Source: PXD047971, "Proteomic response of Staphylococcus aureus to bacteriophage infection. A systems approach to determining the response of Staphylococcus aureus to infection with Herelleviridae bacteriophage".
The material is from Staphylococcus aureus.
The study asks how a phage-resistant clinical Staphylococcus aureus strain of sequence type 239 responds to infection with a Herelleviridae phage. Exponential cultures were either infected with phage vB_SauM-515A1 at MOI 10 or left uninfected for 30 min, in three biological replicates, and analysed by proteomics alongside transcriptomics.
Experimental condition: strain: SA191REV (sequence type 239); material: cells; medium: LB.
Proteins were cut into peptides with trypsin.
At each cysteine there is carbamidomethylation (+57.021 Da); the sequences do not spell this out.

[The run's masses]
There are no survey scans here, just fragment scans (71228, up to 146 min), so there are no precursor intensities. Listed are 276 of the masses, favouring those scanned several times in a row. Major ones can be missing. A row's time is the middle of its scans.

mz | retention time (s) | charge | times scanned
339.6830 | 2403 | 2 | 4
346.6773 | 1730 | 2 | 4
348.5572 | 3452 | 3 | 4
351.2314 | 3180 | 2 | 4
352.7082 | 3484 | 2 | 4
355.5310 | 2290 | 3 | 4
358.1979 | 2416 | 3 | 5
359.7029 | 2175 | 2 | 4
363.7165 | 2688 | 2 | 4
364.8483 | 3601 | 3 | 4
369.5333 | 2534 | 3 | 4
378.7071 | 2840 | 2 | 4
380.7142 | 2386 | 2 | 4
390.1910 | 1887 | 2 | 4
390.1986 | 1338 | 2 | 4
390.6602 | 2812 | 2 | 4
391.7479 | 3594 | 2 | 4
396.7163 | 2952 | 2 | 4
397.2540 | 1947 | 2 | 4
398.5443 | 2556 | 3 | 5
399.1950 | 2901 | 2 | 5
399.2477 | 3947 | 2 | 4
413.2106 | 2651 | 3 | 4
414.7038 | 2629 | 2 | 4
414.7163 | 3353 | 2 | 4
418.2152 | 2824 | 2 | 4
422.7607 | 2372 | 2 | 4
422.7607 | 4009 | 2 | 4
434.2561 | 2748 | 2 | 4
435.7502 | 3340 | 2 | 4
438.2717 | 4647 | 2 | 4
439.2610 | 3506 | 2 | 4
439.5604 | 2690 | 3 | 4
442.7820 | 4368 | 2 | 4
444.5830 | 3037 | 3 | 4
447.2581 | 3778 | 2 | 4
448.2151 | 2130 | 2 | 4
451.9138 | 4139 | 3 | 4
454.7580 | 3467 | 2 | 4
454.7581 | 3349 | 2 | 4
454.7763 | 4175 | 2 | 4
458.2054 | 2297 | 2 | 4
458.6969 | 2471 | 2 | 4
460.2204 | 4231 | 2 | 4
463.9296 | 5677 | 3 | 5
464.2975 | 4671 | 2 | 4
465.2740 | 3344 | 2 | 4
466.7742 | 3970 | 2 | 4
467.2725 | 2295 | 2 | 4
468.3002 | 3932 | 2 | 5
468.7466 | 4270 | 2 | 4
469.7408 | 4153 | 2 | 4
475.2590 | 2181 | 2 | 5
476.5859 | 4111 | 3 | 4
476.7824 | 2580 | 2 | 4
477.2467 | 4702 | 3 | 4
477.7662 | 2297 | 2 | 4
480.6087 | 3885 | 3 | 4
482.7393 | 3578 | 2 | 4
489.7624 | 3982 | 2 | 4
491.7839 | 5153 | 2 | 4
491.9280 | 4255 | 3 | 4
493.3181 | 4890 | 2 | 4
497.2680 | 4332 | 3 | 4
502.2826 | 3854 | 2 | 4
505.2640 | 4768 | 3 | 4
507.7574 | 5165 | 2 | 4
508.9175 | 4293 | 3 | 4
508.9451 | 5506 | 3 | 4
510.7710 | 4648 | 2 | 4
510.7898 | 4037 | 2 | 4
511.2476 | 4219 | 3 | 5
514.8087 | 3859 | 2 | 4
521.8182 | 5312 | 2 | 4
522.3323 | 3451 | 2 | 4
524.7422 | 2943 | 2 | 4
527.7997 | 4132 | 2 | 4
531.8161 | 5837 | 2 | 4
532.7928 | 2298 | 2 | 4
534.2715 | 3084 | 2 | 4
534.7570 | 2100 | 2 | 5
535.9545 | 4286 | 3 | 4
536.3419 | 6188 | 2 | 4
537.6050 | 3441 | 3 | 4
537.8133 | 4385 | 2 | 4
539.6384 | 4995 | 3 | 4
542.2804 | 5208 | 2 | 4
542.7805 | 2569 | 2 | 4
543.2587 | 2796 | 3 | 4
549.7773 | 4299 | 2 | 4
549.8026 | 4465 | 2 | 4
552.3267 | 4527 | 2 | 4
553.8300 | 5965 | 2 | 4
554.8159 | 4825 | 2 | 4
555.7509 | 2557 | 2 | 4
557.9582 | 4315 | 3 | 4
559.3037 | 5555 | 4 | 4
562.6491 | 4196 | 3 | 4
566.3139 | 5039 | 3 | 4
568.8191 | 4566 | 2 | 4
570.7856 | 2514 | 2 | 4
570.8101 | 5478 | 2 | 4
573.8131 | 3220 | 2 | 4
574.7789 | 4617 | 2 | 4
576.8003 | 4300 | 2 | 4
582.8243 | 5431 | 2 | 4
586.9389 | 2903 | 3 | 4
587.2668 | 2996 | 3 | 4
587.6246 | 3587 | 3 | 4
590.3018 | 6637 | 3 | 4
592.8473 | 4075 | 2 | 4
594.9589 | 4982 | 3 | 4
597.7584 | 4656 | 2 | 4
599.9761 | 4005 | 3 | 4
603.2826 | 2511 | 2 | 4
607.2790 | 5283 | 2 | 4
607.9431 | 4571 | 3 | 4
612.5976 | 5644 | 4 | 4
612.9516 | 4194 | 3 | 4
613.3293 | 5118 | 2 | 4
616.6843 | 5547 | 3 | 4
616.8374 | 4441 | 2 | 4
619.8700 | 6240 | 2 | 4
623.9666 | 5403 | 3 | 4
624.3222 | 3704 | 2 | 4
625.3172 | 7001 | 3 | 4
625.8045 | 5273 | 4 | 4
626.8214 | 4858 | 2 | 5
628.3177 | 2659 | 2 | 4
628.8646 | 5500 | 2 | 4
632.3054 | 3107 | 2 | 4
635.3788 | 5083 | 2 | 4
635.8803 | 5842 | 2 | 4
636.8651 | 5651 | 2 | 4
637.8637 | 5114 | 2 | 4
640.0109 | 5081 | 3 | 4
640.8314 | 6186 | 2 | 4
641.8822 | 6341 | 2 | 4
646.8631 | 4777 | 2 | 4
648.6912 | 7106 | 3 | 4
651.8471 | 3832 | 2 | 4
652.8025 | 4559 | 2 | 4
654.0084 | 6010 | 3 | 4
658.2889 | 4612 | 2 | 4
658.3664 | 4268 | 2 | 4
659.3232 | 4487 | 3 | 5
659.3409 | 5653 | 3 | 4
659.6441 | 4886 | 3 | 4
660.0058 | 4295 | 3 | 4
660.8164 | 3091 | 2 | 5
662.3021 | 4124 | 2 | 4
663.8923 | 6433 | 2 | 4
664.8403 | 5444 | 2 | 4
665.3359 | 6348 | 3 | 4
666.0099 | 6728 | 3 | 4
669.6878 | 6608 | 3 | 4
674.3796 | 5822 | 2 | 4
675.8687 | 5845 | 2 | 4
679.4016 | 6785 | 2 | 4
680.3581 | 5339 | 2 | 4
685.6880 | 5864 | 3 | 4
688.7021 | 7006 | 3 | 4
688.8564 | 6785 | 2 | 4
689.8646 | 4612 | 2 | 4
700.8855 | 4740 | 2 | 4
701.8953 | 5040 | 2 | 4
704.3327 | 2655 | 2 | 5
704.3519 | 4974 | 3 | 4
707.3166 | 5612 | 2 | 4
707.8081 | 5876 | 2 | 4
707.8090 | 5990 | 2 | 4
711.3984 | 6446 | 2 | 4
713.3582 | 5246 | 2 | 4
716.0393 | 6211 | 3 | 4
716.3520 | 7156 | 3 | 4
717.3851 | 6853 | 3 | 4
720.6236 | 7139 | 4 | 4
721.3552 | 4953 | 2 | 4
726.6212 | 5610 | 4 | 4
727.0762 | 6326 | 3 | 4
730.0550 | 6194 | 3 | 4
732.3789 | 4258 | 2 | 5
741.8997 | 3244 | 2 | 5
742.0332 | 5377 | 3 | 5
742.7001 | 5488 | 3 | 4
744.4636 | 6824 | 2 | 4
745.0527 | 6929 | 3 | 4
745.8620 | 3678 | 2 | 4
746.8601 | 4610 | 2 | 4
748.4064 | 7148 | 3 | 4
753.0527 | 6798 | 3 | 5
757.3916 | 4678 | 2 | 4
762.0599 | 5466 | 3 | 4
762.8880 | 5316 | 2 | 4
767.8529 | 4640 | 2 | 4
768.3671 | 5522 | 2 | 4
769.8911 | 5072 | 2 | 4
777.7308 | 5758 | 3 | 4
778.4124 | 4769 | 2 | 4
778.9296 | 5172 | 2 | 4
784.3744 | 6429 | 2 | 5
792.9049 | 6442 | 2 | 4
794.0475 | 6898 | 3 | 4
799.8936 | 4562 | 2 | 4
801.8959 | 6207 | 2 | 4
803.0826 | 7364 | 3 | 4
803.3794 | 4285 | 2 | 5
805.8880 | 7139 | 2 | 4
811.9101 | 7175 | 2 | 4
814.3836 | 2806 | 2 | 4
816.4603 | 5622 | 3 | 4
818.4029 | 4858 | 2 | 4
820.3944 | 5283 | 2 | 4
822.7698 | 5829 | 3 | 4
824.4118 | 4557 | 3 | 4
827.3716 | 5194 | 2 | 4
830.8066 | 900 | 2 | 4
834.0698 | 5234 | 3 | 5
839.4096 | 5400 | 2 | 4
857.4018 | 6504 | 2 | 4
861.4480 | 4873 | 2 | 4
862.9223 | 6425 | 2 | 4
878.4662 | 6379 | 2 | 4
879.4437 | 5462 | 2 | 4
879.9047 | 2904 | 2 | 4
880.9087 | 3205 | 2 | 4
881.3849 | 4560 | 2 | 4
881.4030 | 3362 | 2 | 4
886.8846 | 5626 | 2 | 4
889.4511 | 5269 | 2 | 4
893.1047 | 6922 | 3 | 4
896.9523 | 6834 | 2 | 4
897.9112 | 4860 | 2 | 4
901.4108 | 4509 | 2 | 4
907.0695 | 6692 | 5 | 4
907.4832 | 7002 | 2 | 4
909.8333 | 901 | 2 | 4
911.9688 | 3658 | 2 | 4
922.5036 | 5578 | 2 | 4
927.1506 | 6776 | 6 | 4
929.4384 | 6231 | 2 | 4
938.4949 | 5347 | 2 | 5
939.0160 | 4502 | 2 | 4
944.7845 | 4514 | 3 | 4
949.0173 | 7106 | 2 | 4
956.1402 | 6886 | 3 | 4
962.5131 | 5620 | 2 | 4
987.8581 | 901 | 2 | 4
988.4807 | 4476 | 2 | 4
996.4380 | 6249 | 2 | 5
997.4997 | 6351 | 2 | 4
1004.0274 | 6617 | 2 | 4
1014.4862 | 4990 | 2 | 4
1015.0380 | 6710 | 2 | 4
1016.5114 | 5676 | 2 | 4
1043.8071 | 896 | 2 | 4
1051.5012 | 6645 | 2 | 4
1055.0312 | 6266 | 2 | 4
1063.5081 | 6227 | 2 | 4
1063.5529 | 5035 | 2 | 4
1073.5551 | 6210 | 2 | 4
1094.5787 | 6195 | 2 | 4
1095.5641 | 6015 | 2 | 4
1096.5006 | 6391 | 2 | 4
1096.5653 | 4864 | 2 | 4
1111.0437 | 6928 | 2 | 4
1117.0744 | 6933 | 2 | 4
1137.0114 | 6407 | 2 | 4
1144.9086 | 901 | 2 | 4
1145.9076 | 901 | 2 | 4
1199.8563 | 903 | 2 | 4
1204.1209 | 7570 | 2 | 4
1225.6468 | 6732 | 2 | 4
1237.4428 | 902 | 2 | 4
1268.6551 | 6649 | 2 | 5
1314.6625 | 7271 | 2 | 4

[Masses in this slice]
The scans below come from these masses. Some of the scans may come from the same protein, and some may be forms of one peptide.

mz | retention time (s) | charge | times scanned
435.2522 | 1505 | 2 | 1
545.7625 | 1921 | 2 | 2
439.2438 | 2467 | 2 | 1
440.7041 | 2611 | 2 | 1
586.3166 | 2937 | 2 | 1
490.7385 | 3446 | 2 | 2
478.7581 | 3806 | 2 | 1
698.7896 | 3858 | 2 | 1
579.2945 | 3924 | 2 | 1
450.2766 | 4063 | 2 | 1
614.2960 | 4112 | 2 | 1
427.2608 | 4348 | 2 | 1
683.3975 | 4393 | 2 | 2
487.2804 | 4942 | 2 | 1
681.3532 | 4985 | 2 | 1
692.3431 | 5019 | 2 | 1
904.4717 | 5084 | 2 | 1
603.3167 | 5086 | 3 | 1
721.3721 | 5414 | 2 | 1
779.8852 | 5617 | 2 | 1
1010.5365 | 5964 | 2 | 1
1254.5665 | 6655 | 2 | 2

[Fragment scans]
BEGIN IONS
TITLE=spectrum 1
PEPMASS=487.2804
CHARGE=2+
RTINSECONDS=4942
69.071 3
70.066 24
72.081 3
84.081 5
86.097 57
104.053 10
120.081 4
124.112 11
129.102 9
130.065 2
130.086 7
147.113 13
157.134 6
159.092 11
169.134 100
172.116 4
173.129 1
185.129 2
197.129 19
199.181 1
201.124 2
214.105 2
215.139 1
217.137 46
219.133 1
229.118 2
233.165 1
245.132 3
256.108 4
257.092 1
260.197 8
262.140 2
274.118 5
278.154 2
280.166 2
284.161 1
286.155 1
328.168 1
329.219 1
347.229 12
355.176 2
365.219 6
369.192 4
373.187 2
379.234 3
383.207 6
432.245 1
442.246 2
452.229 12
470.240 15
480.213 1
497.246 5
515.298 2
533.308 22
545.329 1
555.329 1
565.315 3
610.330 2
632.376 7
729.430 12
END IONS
Labelled peaks: 70.066 (imm P), 72.081 (imm V), 84.081 (imm K-NH3), 86.097 (imm L/I), 104.053 (imm M), 129.102 (y1-H2O), 130.086 (y1-NH3), 147.113 (y1), 159.092 (imm W), 169.134 (internal PV-CO), 173.129 (internal SI-CO), 197.129 (internal PV), 201.124 (internal SI), 217.137 (a2), 245.132 (b2), 256.108 (internal WS-H2O), 260.197 (y2), 274.118 (internal WS), 286.155 (internal VW), 328.168 (internal MPV), 329.219 (y3-H2O), 347.229 (y3), 355.176 (internal VWS-H2O), 365.219 (y6++), 373.187 (internal VWS), 383.207 (internal PVW), 470.240 (internal PVWS), 515.298 (y4-H2O), 533.308 (y4), 632.376 (y5), 729.430 (y6)
Best hit: IMPVWSIK [high, 99%]
From: DUF2750 domain-containing protein (ACR79_10865, W8U450)

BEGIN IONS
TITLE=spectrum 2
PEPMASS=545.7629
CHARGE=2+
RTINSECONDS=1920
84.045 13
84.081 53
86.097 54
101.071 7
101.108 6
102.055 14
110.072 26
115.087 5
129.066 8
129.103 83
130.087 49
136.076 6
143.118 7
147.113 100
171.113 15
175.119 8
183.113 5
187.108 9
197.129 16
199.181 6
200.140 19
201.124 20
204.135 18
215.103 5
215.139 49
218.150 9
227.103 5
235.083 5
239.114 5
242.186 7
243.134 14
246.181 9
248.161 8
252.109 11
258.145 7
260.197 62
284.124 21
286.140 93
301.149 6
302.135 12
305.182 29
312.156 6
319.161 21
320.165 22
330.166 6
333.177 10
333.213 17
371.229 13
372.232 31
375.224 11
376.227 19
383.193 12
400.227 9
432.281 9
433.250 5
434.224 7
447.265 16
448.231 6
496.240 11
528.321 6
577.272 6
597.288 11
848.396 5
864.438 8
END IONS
Labelled peaks: 84.045 (imm E-H2O), 84.081 (imm K-NH3), 86.097 (imm L/I), 101.108 (imm K), 102.055 (a1), 110.072 (imm H), 129.103 (y1-H2O), 130.087 (y1-NH3), 136.076 (imm Y), 147.113 (y1), 215.139 (a2), 243.134 (b2), 258.145 (y2-H2O), 333.177 (y3), 496.240 (y4), 577.272 (b5-H2O), 597.288 (y5), 848.396 (y7)
Best hit: EINHTYGEK [high, 99%]
From: Nucleoside triphosphate pyrophosphohydrolase (ypjD, W8UXN8)

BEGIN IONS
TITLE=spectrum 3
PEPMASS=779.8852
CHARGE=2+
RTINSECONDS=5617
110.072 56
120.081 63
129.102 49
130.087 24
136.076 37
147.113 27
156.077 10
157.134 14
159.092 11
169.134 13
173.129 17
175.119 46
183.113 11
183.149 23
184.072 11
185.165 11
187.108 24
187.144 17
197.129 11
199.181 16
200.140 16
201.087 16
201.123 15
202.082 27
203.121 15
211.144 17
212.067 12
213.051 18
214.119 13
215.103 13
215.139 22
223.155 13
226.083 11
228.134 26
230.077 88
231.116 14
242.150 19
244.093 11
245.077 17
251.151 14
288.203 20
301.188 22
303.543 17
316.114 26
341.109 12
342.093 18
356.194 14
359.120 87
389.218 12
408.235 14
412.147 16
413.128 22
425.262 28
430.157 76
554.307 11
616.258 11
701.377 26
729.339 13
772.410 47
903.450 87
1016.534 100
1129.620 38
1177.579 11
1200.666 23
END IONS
Labelled peaks: 110.072 (imm H), 120.081 (imm F), 175.119 (y1), 201.087 (internal EA), 202.082 (a2), 212.067 (b2-H2O), 213.051 (b2-NH3), 223.155 (internal HI-CO), 230.077 (b2), 245.077 (internal DE), 251.151 (internal HI), 288.203 (y2), 316.114 (internal DEA), 341.109 (b3-H2O), 342.093 (b3-NH3), 359.120 (b3), 408.235 (y3-NH3), 412.147 (b4-H2O), 413.128 (b4-NH3), 425.262 (y3), 430.157 (b4), 554.307 (y4), 701.377 (y5), 772.410 (y6), 903.450 (y7), 1016.534 (y8), 1129.620 (y9), 1200.666 (y10)
Best hit: NDEAIIMAFEHIR [high, 99%]
From: Aminodeoxychorismate/anthranilate synthase component II (GO793_10535, A0A6B0B806)

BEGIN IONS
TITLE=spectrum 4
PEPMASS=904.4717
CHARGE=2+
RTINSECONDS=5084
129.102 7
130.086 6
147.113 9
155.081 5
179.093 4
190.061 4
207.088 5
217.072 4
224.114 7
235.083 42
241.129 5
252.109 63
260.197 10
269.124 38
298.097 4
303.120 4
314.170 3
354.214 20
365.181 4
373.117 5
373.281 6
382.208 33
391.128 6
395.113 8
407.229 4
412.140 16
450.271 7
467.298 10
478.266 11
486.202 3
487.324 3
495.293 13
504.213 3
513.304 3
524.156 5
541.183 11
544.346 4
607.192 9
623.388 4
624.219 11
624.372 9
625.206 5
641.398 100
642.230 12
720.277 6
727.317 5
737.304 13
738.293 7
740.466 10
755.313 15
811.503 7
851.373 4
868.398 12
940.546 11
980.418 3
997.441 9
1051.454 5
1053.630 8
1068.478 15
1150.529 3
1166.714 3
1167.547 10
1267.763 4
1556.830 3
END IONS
Labelled peaks: 129.102 (y1-H2O), 130.086 (y1-NH3), 147.113 (y1), 155.081 (internal PG), 224.114 (a2), 235.083 (b2-NH3), 252.109 (b2), 260.197 (y2), 269.124 (internal PGN), 298.097 (internal HC), 314.170 (internal IEA), 373.117 (internal CET-H2O), 373.281 (y3), 382.208 (internal PGNL), 391.128 (internal CET), 395.113 (b3-NH3), 412.140 (b3), 487.324 (y4), 495.293 (internal PGNLL), 504.213 (internal CETL), 524.156 (b4-NH3), 541.183 (b4), 544.346 (y5), 624.219 (b5-H2O), 624.372 (y6-NH3), 625.206 (b5-NH3), 641.398 (y6), 642.230 (b5), 727.317 (a6), 737.304 (b6-H2O), 738.293 (b6-NH3), 740.466 (y7), 755.313 (b6), 811.503 (y8), 851.373 (b7-NH3), 868.398 (b7), 940.546 (y9), 980.418 (b8-NH3), 997.441 (b8), 1051.454 (b9-NH3), 1053.630 (y10), 1068.478 (b9), 1150.529 (b10-NH3), 1166.714 (y11), 1167.547 (b10), 1267.763 (y12), 1556.830 (y14)
Best hit: NHCETLIEAVPGNLLK [high, 99%]
From: Ribosomal protein L11 methyltransferase (prmA, P0A0P5)

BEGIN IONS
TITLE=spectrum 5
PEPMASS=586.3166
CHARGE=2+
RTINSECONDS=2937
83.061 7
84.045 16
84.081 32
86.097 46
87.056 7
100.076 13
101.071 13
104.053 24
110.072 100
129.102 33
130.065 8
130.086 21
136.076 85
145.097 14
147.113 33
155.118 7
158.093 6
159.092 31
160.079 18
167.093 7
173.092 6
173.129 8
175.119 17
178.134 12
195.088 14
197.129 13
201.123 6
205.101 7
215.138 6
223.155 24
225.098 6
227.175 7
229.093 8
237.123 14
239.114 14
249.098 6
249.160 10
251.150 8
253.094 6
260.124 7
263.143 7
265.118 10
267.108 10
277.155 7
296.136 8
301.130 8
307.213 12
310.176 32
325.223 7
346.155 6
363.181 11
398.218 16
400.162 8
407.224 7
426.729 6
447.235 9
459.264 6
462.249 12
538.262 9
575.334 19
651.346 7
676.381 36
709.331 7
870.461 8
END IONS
Labelled peaks: 86.097 (imm L/I), 104.053 (imm M), 110.072 (imm H), 158.093 (y1-NH3), 173.129 (a2), 175.119 (y1), 201.123 (b2), 296.136 (internal TGH), 346.155 (y3-NH3), 363.181 (y3), 398.218 (y7-H2O++), 407.224 (y7++), 426.729 (y8-H2O++), 462.249 (y4), 575.334 (y5), 676.381 (y6), 870.461 (y8)
Best hit: LSTGHTLVMGR [high, 99%]
From: Dihydrofolate reductase (folA, P0A017)

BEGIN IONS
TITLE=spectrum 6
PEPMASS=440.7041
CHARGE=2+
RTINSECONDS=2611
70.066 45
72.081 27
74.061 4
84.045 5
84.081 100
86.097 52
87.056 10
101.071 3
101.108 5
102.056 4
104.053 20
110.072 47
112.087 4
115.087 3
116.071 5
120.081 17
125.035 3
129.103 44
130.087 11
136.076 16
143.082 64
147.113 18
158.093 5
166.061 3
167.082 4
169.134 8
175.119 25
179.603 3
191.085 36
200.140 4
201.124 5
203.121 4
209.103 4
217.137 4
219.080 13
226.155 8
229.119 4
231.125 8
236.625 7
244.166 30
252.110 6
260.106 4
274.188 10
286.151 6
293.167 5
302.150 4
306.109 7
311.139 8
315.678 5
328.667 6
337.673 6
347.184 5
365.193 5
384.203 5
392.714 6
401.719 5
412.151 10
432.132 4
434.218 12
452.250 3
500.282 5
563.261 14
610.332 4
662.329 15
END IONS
Labelled peaks: 72.081 (imm V), 84.045 (imm E-H2O), 101.071 (imm Q), 102.056 (imm E), 104.053 (imm M), 112.087 (imm R-NH3), 158.093 (y1-NH3), 175.119 (y1), 191.085 (a2), 219.080 (b2), 286.151 (y2-NH3), 434.218 (y3), 563.261 (y4), 662.329 (y5)
Best hit: SMVEMQR [high, 98%]
From: Nucleoside triphosphate pyrophosphohydrolase (ypjD, W8UXN8)

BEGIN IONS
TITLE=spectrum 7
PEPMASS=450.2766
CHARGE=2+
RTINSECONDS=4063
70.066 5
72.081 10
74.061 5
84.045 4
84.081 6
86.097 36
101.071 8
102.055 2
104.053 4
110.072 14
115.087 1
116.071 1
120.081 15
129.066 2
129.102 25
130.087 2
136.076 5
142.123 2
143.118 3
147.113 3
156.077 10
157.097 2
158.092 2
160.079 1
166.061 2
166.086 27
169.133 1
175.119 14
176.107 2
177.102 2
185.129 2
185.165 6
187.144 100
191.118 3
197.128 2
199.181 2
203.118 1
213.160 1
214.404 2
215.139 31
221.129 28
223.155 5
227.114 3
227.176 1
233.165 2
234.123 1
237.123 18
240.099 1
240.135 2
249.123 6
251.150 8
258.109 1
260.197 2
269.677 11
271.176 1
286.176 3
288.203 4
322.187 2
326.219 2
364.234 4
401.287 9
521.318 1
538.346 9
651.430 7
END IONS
Labelled peaks: 74.061 (a1), 86.097 (imm L/I), 110.072 (imm H), 120.081 (imm F), 158.092 (y1-NH3), 175.119 (y1), 221.129 (a2), 249.123 (b2), 269.677 (y4++), 271.176 (y2-NH3), 288.203 (y2), 326.219 (y5++), 364.234 (internal LHL), 401.287 (y3), 521.318 (y4-NH3), 538.346 (y4), 651.430 (y5)
Best hit: TFLHLIR [high, 99%]
From: Dihydrofolate reductase (folA, P0A017)

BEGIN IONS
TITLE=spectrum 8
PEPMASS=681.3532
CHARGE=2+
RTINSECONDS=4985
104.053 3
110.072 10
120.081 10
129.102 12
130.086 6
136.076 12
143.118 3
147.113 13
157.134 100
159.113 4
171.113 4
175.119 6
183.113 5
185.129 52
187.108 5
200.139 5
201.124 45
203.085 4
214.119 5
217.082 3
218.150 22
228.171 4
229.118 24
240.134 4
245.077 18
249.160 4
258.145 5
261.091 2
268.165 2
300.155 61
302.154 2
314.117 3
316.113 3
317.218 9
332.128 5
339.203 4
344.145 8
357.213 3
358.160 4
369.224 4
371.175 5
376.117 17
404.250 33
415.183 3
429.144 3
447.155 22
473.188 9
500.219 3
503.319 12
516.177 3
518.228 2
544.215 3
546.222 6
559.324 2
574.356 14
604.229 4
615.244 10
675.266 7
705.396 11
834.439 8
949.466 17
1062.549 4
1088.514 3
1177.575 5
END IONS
Labelled peaks: 104.053 (imm M), 129.102 (y1-H2O), 130.086 (y1-NH3), 143.118 (internal AV-CO), 147.113 (y1), 157.134 (a2), 159.113 (internal VS-CO), 171.113 (internal AV), 185.129 (b2), 187.108 (internal VS), 200.139 (y2-H2O), 201.124 (y2-NH3), 203.085 (internal MA), 217.082 (internal DE-CO), 218.150 (y2), 229.118 (internal LD), 240.134 (internal AVS-H2O), 245.077 (internal DE), 258.145 (internal AVS), 261.091 (internal EM), 300.155 (b3), 302.154 (internal MAV), 314.117 (internal EMA-H2O), 317.218 (y3), 332.128 (internal EMA), 344.145 (internal DID), 357.213 (internal AVSV), 358.160 (internal IDE), 376.117 (internal DEM), 404.250 (y4), 447.155 (internal DEMA), 473.188 (internal DIDE), 503.319 (y5), 574.356 (y6), 705.396 (y7), 834.439 (y8), 949.466 (y9), 1062.549 (y10), 1177.575 (y11)
Best hit: ALDIDEMAVSVAK [high, 99%]
From: Ribosomal protein L11 methyltransferase (prmA, P0A0P5)

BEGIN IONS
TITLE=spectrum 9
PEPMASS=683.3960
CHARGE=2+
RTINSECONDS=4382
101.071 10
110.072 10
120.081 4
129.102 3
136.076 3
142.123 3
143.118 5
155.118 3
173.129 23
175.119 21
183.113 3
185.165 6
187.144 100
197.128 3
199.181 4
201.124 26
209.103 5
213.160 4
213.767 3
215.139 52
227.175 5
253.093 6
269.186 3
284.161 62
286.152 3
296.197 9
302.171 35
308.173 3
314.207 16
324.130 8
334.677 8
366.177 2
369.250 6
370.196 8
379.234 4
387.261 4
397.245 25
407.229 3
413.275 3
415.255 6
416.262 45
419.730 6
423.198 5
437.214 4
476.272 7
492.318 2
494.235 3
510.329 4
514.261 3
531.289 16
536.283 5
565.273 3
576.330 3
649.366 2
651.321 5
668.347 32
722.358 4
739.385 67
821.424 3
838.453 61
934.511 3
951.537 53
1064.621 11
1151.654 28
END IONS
Labelled peaks: 101.071 (imm Q), 110.072 (imm H), 173.129 (internal LS-CO), 175.119 (y1), 183.113 (internal LS-H2O), 185.165 (internal LV-CO), 187.144 (a2), 197.128 (b2-H2O), 199.181 (internal IL-CO), 201.124 (internal LS), 209.103 (internal AH), 213.160 (internal LV), 215.139 (b2), 227.175 (internal IL), 253.093 (internal HD), 284.161 (b3-H2O), 286.152 (y2-NH3), 296.197 (internal LSI-H2O), 302.171 (b3), 308.173 (internal VAH), 314.207 (internal LSI), 324.130 (internal AHD), 366.177 (internal HDL), 370.196 (y6++), 387.261 (a4), 397.245 (b4-H2O), 413.275 (internal SILV), 415.255 (b4), 416.262 (y3), 419.730 (y7++), 423.198 (internal VAHD), 437.214 (internal AHDL), 476.272 (y8++), 494.235 (internal HDLQ), 510.329 (b5-H2O), 514.261 (y4-NH3), 531.289 (y4), 576.330 (y10++), 651.321 (y5-NH3), 668.347 (y5), 722.358 (y6-NH3), 739.385 (y6), 821.424 (y7-NH3), 838.453 (y7), 934.511 (y8-NH3), 951.537 (y8), 1064.621 (y9), 1151.654 (y10)
Best hit: TLSILVAHDLQR [high, 99%]
From: Dihydrofolate reductase (folA, P0A017)

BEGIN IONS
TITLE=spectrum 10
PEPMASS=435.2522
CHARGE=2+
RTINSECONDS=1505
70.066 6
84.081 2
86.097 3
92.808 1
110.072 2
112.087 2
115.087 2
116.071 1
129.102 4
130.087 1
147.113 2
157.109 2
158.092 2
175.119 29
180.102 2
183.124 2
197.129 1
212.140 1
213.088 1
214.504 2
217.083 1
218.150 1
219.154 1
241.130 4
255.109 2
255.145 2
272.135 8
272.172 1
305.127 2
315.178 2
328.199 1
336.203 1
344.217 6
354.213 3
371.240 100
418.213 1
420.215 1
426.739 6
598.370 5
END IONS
Labelled peaks: 70.066 (imm P), 84.081 (imm K-NH3), 112.087 (imm R-NH3), 157.109 (y1-H2O), 158.092 (y1-NH3), 175.119 (y1), 255.109 (b2-NH3), 255.145 (y2-NH3), 272.135 (b2), 272.172 (y2), 426.739 (parent-NH3++), 598.370 (y5)
Best hit: RDPTKPR [fairly high, 95%]
From: LexA repressor (lexA, P65819)

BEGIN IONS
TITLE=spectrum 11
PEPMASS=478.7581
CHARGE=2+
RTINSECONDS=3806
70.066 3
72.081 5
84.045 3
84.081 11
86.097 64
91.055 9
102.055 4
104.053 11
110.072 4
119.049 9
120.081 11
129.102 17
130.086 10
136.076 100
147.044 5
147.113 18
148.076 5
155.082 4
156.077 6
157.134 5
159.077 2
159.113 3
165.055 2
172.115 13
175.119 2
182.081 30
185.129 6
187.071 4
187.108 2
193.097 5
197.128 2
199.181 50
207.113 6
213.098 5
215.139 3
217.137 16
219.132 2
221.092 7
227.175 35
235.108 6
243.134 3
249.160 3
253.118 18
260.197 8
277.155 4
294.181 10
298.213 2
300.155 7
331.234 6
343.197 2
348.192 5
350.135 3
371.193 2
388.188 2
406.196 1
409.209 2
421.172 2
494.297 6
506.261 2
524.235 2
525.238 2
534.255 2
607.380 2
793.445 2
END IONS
Labelled peaks: 84.045 (imm E-H2O), 84.081 (imm K-NH3), 86.097 (imm L/I), 102.055 (imm E), 129.102 (y1-H2O), 130.086 (y1-NH3), 136.076 (imm Y), 147.113 (y1), 193.097 (a2), 221.092 (b2), 260.197 (y2), 300.155 (internal GEI), 331.234 (y3), 348.192 (internal IYA), 350.135 (b3), 388.188 (internal EIY-H2O), 406.196 (internal EIY), 494.297 (y4), 607.380 (y5), 793.445 (y7)
Best hit: YGEIYALK [high, 99%]
From: Ribosomal protein L11 methyltransferase (prmA, P0A0P5)

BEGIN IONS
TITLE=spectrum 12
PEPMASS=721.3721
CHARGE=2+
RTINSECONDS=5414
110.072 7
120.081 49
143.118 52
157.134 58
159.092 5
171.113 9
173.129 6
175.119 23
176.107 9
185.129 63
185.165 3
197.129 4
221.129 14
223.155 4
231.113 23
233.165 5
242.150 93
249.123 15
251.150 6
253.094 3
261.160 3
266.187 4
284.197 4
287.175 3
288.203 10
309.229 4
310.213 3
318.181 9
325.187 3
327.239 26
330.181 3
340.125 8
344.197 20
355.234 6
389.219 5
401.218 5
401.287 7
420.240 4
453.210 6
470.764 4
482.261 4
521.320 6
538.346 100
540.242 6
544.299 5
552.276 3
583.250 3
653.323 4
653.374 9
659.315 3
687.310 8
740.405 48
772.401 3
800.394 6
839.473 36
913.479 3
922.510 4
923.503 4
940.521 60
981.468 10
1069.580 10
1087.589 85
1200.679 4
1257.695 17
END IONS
Labelled peaks: 120.081 (imm F), 159.092 (imm W), 221.129 (a2), 231.113 (b2-H2O), 249.123 (b2), 344.197 (b3-H2O), 482.261 (y4), 981.468 (y8)
Best hit: FTIVPSWETYAK [fairly high, 90%]
From: Ribosomal protein L11 methyltransferase (prmA, P0A0P5)
Probable second peptide in the scan: ALGIFTVSDHILR (2+, m/z 721.41): 175.119 (y1), 185.129 (b2), 242.150 (b3), 288.203 (y2), 355.234 (b4), 401.287 (y3), 538.346 (y4), 653.374 (y5), 740.405 (y6), 839.473 (y7), 940.521 (y8), 1087.589 (y9), 1200.679 (y10), 1257.695 (y11)

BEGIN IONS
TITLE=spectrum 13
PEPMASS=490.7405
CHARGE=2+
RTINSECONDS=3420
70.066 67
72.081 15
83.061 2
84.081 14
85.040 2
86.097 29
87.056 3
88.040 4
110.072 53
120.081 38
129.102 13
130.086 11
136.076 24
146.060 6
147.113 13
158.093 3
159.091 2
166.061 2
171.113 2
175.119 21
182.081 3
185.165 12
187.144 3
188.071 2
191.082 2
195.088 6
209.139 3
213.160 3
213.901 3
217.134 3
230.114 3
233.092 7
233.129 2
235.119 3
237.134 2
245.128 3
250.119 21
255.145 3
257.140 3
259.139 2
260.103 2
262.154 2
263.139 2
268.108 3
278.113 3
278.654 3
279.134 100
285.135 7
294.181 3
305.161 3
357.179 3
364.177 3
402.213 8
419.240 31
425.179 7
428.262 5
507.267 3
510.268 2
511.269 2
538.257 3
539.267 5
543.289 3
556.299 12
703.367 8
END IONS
Labelled peaks: 70.066 (imm P), 87.056 (a1), 110.072 (imm H), 120.081 (imm F), 136.076 (imm Y), 158.093 (y1-NH3), 175.119 (y1), 217.134 (internal PF-CO), 235.119 (internal HP), 245.128 (internal PF), 250.119 (a2), 257.140 (internal FH-CO), 260.103 (b2-H2O), 278.113 (b2), 278.654 (y4++), 285.135 (internal FH), 305.161 (y2-NH3), 402.213 (y3-NH3), 419.240 (y3), 425.179 (b3), 556.299 (y4), 703.367 (y5)
Best hit: NYFHPFR [fairly high, 90%]
From: Ribosomal protein L11 methyltransferase (prmA, P0A0P5)

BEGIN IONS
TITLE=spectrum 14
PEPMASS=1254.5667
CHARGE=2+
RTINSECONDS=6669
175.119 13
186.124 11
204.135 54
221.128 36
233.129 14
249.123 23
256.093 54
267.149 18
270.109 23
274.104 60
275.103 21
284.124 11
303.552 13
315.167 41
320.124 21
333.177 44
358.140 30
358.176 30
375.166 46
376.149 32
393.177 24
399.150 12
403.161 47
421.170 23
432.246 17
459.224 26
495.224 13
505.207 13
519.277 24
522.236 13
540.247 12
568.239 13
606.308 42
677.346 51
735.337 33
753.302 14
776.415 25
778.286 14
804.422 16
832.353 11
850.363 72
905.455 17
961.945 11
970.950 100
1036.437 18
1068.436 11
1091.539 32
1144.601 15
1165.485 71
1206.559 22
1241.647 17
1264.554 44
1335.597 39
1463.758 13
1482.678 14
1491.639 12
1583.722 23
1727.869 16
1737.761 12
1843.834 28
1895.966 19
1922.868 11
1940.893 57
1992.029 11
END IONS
Labelled peaks: 186.124 (y2-H2O), 204.135 (y2), 221.128 (internal TF-CO), 249.123 (internal TF), 256.093 (b3-H2O), 274.104 (b3), 315.167 (y3-H2O), 333.177 (y3), 358.176 (internal PPY), 393.177 (a4), 403.161 (b4-H2O), 421.170 (b4), 432.246 (y4), 459.224 (internal PPYT), 519.277 (y5), 540.247 (a5), 568.239 (b5), 606.308 (y6), 677.346 (y7), 735.337 (internal PPYTFE), 776.415 (y8), 905.455 (y9), 961.945 (y17-H2O++), 970.950 (y17++), 1091.539 (y10), 1206.559 (y11), 1335.597 (y12), 1482.678 (y13), 1583.722 (y14), 1843.834 (y16), 1922.868 (y17-H2O), 1940.893 (y17)
Best hit: GDTFFPPYTFEDWEVASSVEGK [high, 99%]
From: Dihydrofolate reductase (folA, P0A017)

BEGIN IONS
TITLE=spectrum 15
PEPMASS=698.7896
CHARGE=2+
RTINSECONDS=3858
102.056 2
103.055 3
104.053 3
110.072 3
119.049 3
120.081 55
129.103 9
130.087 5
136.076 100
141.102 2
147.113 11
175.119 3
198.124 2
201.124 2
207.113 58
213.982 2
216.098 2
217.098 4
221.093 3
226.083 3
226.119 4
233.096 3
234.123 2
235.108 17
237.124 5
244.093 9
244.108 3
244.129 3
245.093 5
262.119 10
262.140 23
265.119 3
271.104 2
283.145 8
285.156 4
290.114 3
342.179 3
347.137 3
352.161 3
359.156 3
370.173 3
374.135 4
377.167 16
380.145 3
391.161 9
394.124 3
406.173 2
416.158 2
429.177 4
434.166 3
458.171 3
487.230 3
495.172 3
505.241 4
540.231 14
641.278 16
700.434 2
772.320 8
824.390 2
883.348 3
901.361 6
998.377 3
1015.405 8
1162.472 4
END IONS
Labelled peaks: 102.056 (imm E), 104.053 (imm M), 120.081 (imm F), 129.103 (y1-H2O), 130.087 (y1-NH3), 136.076 (imm Y), 147.113 (y1), 207.113 (a2), 216.098 (internal NE-CO), 217.098 (b2-H2O), 226.083 (internal NE-H2O), 233.096 (internal MT), 234.123 (internal FN-CO), 235.108 (b2), 237.124 (internal TY-CO), 244.093 (internal NE), 244.129 (y2-H2O), 262.119 (internal FN), 262.140 (y2), 265.119 (internal TY), 359.156 (y3-H2O), 377.167 (y3), 380.145 (internal TYD), 391.161 (internal FNE), 394.124 (internal YDD), 495.172 (internal TYDD), 540.231 (y4), 641.278 (y5), 772.320 (y6), 883.348 (y7-H2O), 901.361 (y7), 998.377 (y8-NH3), 1015.405 (y8), 1162.472 (y9)
Best hit: AYFNEMTYDDK [high, 99%]
From: Ribosomal protein L11 methyltransferase (prmA, P0A0P5)

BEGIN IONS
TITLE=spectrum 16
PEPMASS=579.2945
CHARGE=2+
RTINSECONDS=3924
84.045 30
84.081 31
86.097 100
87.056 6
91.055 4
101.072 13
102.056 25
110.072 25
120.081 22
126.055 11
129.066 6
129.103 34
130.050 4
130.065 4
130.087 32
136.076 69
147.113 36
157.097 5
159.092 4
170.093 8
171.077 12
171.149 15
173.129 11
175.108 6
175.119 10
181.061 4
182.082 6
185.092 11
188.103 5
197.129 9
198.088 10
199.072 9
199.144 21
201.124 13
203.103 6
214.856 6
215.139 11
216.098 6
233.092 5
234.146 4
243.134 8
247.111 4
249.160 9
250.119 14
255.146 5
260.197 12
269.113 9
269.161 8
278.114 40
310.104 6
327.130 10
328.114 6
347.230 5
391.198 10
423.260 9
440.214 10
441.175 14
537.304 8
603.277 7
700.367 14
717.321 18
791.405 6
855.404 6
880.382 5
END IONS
Labelled peaks: 84.045 (imm E-H2O), 84.081 (imm K-NH3), 86.097 (imm L/I), 87.056 (imm N), 101.072 (a1), 102.056 (imm E), 129.103 (y1-H2O), 130.087 (y1-NH3), 136.076 (imm Y), 147.113 (y1), 188.103 (a2), 198.088 (b2-H2O), 199.072 (b2-NH3), 215.139 (internal EI-CO), 216.098 (b2), 243.134 (internal EI), 250.119 (internal YN-CO), 260.197 (y2), 278.114 (internal YN), 327.130 (b3-H2O), 328.114 (b3-NH3), 391.198 (internal IYN), 423.260 (y3), 440.214 (b4-H2O), 441.175 (internal YNY), 537.304 (y4), 603.277 (b5-H2O), 700.367 (y5), 717.321 (b6-H2O), 880.382 (b7-H2O)
Best hit: QSEIYNYIK [high, 99%]
From: LexA repressor (lexA, P65819)

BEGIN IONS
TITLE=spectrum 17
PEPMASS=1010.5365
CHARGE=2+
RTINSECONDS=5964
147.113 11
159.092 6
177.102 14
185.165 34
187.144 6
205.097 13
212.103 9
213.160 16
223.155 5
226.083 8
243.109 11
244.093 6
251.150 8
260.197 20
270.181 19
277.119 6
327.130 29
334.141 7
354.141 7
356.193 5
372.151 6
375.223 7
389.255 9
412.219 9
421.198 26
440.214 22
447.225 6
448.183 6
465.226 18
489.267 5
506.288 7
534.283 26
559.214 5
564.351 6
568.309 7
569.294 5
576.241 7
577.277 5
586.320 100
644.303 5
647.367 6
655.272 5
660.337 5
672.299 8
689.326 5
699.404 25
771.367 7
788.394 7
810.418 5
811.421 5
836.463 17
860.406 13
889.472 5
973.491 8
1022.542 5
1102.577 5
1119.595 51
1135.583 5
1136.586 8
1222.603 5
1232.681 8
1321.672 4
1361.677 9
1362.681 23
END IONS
Labelled peaks: 147.113 (y1), 159.092 (imm W), 177.102 (internal GF-CO), 185.165 (a2), 205.097 (internal GF), 212.103 (internal PN), 213.160 (b2), 223.155 (internal HL-CO), 226.083 (internal EN-H2O), 243.109 (internal NQ), 244.093 (internal EN), 251.150 (internal HL), 260.197 (y2), 270.181 (b3), 277.119 (internal FE), 327.130 (internal PND), 334.141 (internal GFE), 354.141 (internal ENQ-H2O), 356.193 (internal NQL), 372.151 (internal ENQ), 375.223 (y3), 421.198 (internal PWH), 440.214 (internal LPND), 447.225 (internal IGFE), 448.183 (internal GFEN), 489.267 (y4), 534.283 (internal LPWH), 568.309 (y5-H2O), 569.294 (y5-NH3), 586.320 (y5), 660.337 (b6), 699.404 (y6), 771.367 (b7-NH3), 788.394 (b7), 836.463 (y7), 1022.542 (y8), 1102.577 (y9-NH3), 1119.595 (y9), 1232.681 (y10), 1321.672 (b11)
Best hit: VIGFENQLPWHLPNDLK [high, 99%]
From: Dihydrofolate reductase (folA, P0A017)

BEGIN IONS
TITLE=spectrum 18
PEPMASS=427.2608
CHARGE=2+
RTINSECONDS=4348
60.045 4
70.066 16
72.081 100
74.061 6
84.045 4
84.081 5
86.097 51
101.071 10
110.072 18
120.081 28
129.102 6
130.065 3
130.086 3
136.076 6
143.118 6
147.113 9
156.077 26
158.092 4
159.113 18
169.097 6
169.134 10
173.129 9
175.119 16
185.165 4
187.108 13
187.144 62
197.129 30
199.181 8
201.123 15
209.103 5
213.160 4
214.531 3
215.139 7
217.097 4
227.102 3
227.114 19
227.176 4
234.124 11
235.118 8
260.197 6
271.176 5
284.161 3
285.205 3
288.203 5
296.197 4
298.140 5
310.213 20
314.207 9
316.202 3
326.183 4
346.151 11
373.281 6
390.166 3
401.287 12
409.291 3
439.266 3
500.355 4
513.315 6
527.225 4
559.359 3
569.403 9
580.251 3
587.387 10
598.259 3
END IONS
Against scan 9, this peptide measures about 512.27 Da lighter. The peaks in common include that scan's b2. Moved by the same mass: that scan's y5 to 156.077 (y1 here), y6 to 227.114 (y2 here), y7 to 326.183 (y3 here), y8 to 439.266 (y4 here).
Labelled peaks: 60.045 (imm S), 72.081 (imm V), 74.061 (a1), 86.097 (imm L/I), 110.072 (imm H), 156.077 (y1), 173.129 (internal LS-CO), 185.165 (internal LV-CO), 187.144 (a2), 197.129 (b2-H2O), 199.181 (internal IL-CO), 201.123 (internal LS), 209.103 (y2-H2O), 213.160 (internal LV), 215.139 (b2), 227.114 (y2), 227.176 (internal IL), 284.161 (b3-H2O), 296.197 (internal LSI-H2O), 314.207 (internal LSI), 326.183 (y3), 439.266 (y4)
Best hit: TLSILVAH [fairly high, 90%]; or TLSIIVAH [very low, 5%]
I/L variants: identical fragment masses.
From: Dihydrofolate reductase (folA, P0A017) (or a close relative)

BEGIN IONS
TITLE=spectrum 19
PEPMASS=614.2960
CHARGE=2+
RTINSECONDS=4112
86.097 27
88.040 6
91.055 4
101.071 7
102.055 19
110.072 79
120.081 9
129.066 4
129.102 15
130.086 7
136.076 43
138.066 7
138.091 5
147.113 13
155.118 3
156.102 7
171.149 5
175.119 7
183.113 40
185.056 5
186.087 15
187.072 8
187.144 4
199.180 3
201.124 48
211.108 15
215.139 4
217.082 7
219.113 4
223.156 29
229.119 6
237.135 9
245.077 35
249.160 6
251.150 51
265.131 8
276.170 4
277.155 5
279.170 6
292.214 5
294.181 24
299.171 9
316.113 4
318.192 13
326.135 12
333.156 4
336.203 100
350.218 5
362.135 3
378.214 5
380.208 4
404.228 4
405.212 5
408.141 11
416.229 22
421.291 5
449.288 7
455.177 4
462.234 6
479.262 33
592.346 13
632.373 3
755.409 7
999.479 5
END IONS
Labelled peaks: 86.097 (imm L/I), 88.040 (imm D), 101.071 (imm Q), 102.055 (a1), 120.081 (imm F), 129.102 (y1-H2O), 130.086 (y1-NH3), 136.076 (imm Y), 147.113 (y1), 201.124 (a2), 211.108 (b2-H2O), 229.119 (b2), 276.170 (y2-H2O), 277.155 (y2-NH3), 294.181 (y2), 299.171 (internal IGQ), 326.135 (b3-H2O), 333.156 (internal GQF), 404.228 (y3-H2O), 405.212 (y3-NH3), 408.141 (internal DEY), 455.177 (b4-H2O), 462.234 (y4-NH3), 479.262 (y4), 592.346 (y5), 755.409 (y6), 999.479 (y8)
Best hit: EVDEYIGQFK [high, 99%]
From: Nucleoside triphosphate pyrophosphohydrolase (ypjD, W8UXN8)

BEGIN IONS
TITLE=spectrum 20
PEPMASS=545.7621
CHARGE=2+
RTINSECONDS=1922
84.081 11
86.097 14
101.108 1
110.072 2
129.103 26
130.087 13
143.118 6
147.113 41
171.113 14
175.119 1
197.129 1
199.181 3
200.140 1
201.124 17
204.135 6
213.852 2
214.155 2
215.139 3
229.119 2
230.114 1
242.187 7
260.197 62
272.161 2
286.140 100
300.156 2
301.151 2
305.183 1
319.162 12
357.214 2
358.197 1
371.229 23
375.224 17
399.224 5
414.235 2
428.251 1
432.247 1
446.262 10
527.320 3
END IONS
Labelled peaks: 84.081 (imm K-NH3), 86.097 (imm L/I), 101.108 (imm K), 110.072 (imm H), 129.103 (y1-H2O), 130.087 (y1-NH3), 147.113 (y1), 215.139 (a2)
Best hit: EINHTYGEK [low, 60%]
From: Nucleoside triphosphate pyrophosphohydrolase (ypjD, W8UXN8), if the peptide is right

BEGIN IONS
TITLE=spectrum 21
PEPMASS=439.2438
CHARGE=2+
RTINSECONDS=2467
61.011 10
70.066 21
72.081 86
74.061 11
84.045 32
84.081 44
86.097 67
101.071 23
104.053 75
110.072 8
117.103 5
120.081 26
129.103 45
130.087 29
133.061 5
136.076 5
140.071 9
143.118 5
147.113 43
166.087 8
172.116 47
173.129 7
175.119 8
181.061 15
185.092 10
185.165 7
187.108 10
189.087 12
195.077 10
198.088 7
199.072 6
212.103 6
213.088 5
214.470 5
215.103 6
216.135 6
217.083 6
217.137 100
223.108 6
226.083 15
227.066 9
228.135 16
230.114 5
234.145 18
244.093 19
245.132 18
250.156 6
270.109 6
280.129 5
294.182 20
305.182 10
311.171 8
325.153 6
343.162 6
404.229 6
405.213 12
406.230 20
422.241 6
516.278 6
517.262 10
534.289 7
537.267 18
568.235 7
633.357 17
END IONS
Labelled peaks: none made
Best hit: not identified

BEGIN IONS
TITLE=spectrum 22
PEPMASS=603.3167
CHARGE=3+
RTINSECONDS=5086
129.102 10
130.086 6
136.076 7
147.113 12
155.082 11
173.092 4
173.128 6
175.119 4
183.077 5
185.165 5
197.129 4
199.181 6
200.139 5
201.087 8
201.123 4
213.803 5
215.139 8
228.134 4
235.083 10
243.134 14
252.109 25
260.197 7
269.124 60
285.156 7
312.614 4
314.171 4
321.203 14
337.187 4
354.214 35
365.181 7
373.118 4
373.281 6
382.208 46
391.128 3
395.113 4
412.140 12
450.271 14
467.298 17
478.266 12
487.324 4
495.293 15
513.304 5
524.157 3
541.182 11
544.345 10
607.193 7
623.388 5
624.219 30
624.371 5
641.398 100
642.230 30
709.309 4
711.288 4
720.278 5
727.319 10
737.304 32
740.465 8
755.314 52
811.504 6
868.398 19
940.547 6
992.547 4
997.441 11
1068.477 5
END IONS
The same neutral mass as scan 4, at another charge and at about the same time. The peaks in common include that scan's y2, y3, y4, y5, y6, y7, y8 and y9.
Labelled peaks: 129.102 (y1-H2O), 130.086 (y1-NH3), 147.113 (y1), 155.082 (internal PG), 173.092 (internal EA-CO), 183.077 (internal EA-H2O), 197.129 (internal VP), 200.139 (internal NL-CO), 201.087 (internal EA), 215.139 (internal TL), 228.134 (internal NL), 235.083 (b2-NH3), 243.134 (internal IE), 252.109 (b2), 260.197 (y2), 269.124 (internal PGN), 285.156 (internal GNL), 312.614 (b5-H2O++), 314.171 (internal IEA), 321.203 (y6++), 373.118 (internal CET-H2O), 373.281 (y3), 382.208 (internal PGNL), 391.128 (internal CET), 395.113 (b3-NH3), 412.140 (b3), 487.324 (y4), 495.293 (internal PGNLL), 524.157 (b4-NH3), 541.182 (b4), 544.345 (y5), 624.219 (b5-H2O), 624.371 (y6-NH3), 641.398 (y6), 642.230 (b5), 727.319 (a6), 737.304 (b6-H2O), 740.465 (y7), 755.314 (b6), 811.504 (y8), 868.398 (b7), 940.547 (y9), 997.441 (b8), 1068.477 (b9)
Best hit: NHCETLIEAVPGNLLK [high, 99%]
From: Ribosomal protein L11 methyltransferase (prmA, P0A0P5)

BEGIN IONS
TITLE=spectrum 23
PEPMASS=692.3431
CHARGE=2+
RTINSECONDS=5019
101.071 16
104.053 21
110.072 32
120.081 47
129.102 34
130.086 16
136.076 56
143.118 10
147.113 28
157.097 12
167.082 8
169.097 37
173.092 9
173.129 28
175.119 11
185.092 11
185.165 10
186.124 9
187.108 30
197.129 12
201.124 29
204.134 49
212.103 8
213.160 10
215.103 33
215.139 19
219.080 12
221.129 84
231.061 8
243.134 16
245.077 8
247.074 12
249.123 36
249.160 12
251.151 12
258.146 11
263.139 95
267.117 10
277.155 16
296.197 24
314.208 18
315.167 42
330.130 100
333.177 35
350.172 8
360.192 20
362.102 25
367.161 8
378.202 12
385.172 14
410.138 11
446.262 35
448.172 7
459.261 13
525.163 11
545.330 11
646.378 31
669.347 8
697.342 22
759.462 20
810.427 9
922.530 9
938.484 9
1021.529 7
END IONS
Labelled peaks: 104.053 (imm M), 129.102 (y1-H2O), 130.086 (y1-NH3), 136.076 (imm Y), 147.113 (y1), 186.124 (y2-H2O), 187.108 (a2), 204.134 (y2), 215.103 (b2), 296.197 (internal ITV-H2O), 314.208 (internal ITV), 315.167 (y3-H2O), 330.130 (b3), 333.177 (y3), 360.192 (internal YIT-H2O), 362.102 (internal DDM), 378.202 (internal YIT), 410.138 (internal DMY), 446.262 (y4), 525.163 (internal DDMY), 545.330 (y5), 646.378 (y6), 759.462 (y7), 922.530 (y8)
Best hit: VDDMYITVIEGK via the M+1 peak [fairly high, 90%]
From: Dihydrofolate reductase (folA, P0A017)

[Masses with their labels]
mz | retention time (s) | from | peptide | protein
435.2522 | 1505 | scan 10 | RDPTKPR | lexA
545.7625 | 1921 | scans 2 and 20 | EINHTYGEK | ypjD
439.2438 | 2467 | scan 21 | unknown | -
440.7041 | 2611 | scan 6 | SMVEMQR | ypjD
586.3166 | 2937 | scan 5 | LSTGHTLVMGR | folA
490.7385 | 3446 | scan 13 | NYFHPFR | prmA
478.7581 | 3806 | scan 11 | YGEIYALK | prmA
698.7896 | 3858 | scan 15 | AYFNEMTYDDK | prmA
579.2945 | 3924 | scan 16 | QSEIYNYIK | lexA
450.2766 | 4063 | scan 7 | TFLHLIR | folA
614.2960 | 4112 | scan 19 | EVDEYIGQFK | ypjD
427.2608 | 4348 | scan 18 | TLSILVAH | folA (or a close relative)
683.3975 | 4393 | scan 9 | TLSILVAHDLQR | folA
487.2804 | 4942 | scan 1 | IMPVWSIK | DUF2750 domain-containing protein (W8U450)
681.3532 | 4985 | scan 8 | ALDIDEMAVSVAK | prmA
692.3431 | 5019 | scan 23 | VDDMYITVIEGK via the M+1 peak | folA
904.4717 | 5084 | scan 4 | NHCETLIEAVPGNLLK | prmA
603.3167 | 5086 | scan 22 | NHCETLIEAVPGNLLK | prmA
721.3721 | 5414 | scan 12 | FTIVPSWETYAK | prmA
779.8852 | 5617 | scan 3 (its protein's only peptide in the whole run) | NDEAIIMAFEHIR | Aminodeoxychorismate/anthranilate synthase component II (A0A6B0B806) (rests on one peptide)
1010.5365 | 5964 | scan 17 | VIGFENQLPWHLPNDLK | folA
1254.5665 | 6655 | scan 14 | GDTFFPPYTFEDWEVASSVEGK | folA

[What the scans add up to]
- Scans 2, 6 and 19: 3 peptides of Nucleoside triphosphate pyrophosphohydrolase (ypjD, W8UXN8). These scans cover residues 3-19 and 42-50 of its 105 residues. Scan 20 may belong here too.
- Scans 4, 8, 11, 12, 13, 15 and 22: 6 peptides of Ribosomal protein L11 methyltransferase (prmA, P0A0P5). These scans cover residues 46-53, 66-76, 114-120, 125-136, 201-213 and 219-234 of its 312 residues.
- Scans 5, 7, 9, 14, 17, 18 and 23: 7 peptides of Dihydrofolate reductase (folA, P0A017). These scans cover residues 2-30, 35-45, 106-117, 120-141 and 151-157 of its 159 residues. 1 of the peptides could also come from a close relative.
- Scans 10 and 16: 2 peptides of LexA repressor (lexA, P65819). These scans cover residues 8-16 and 58-64 of its 207 residues.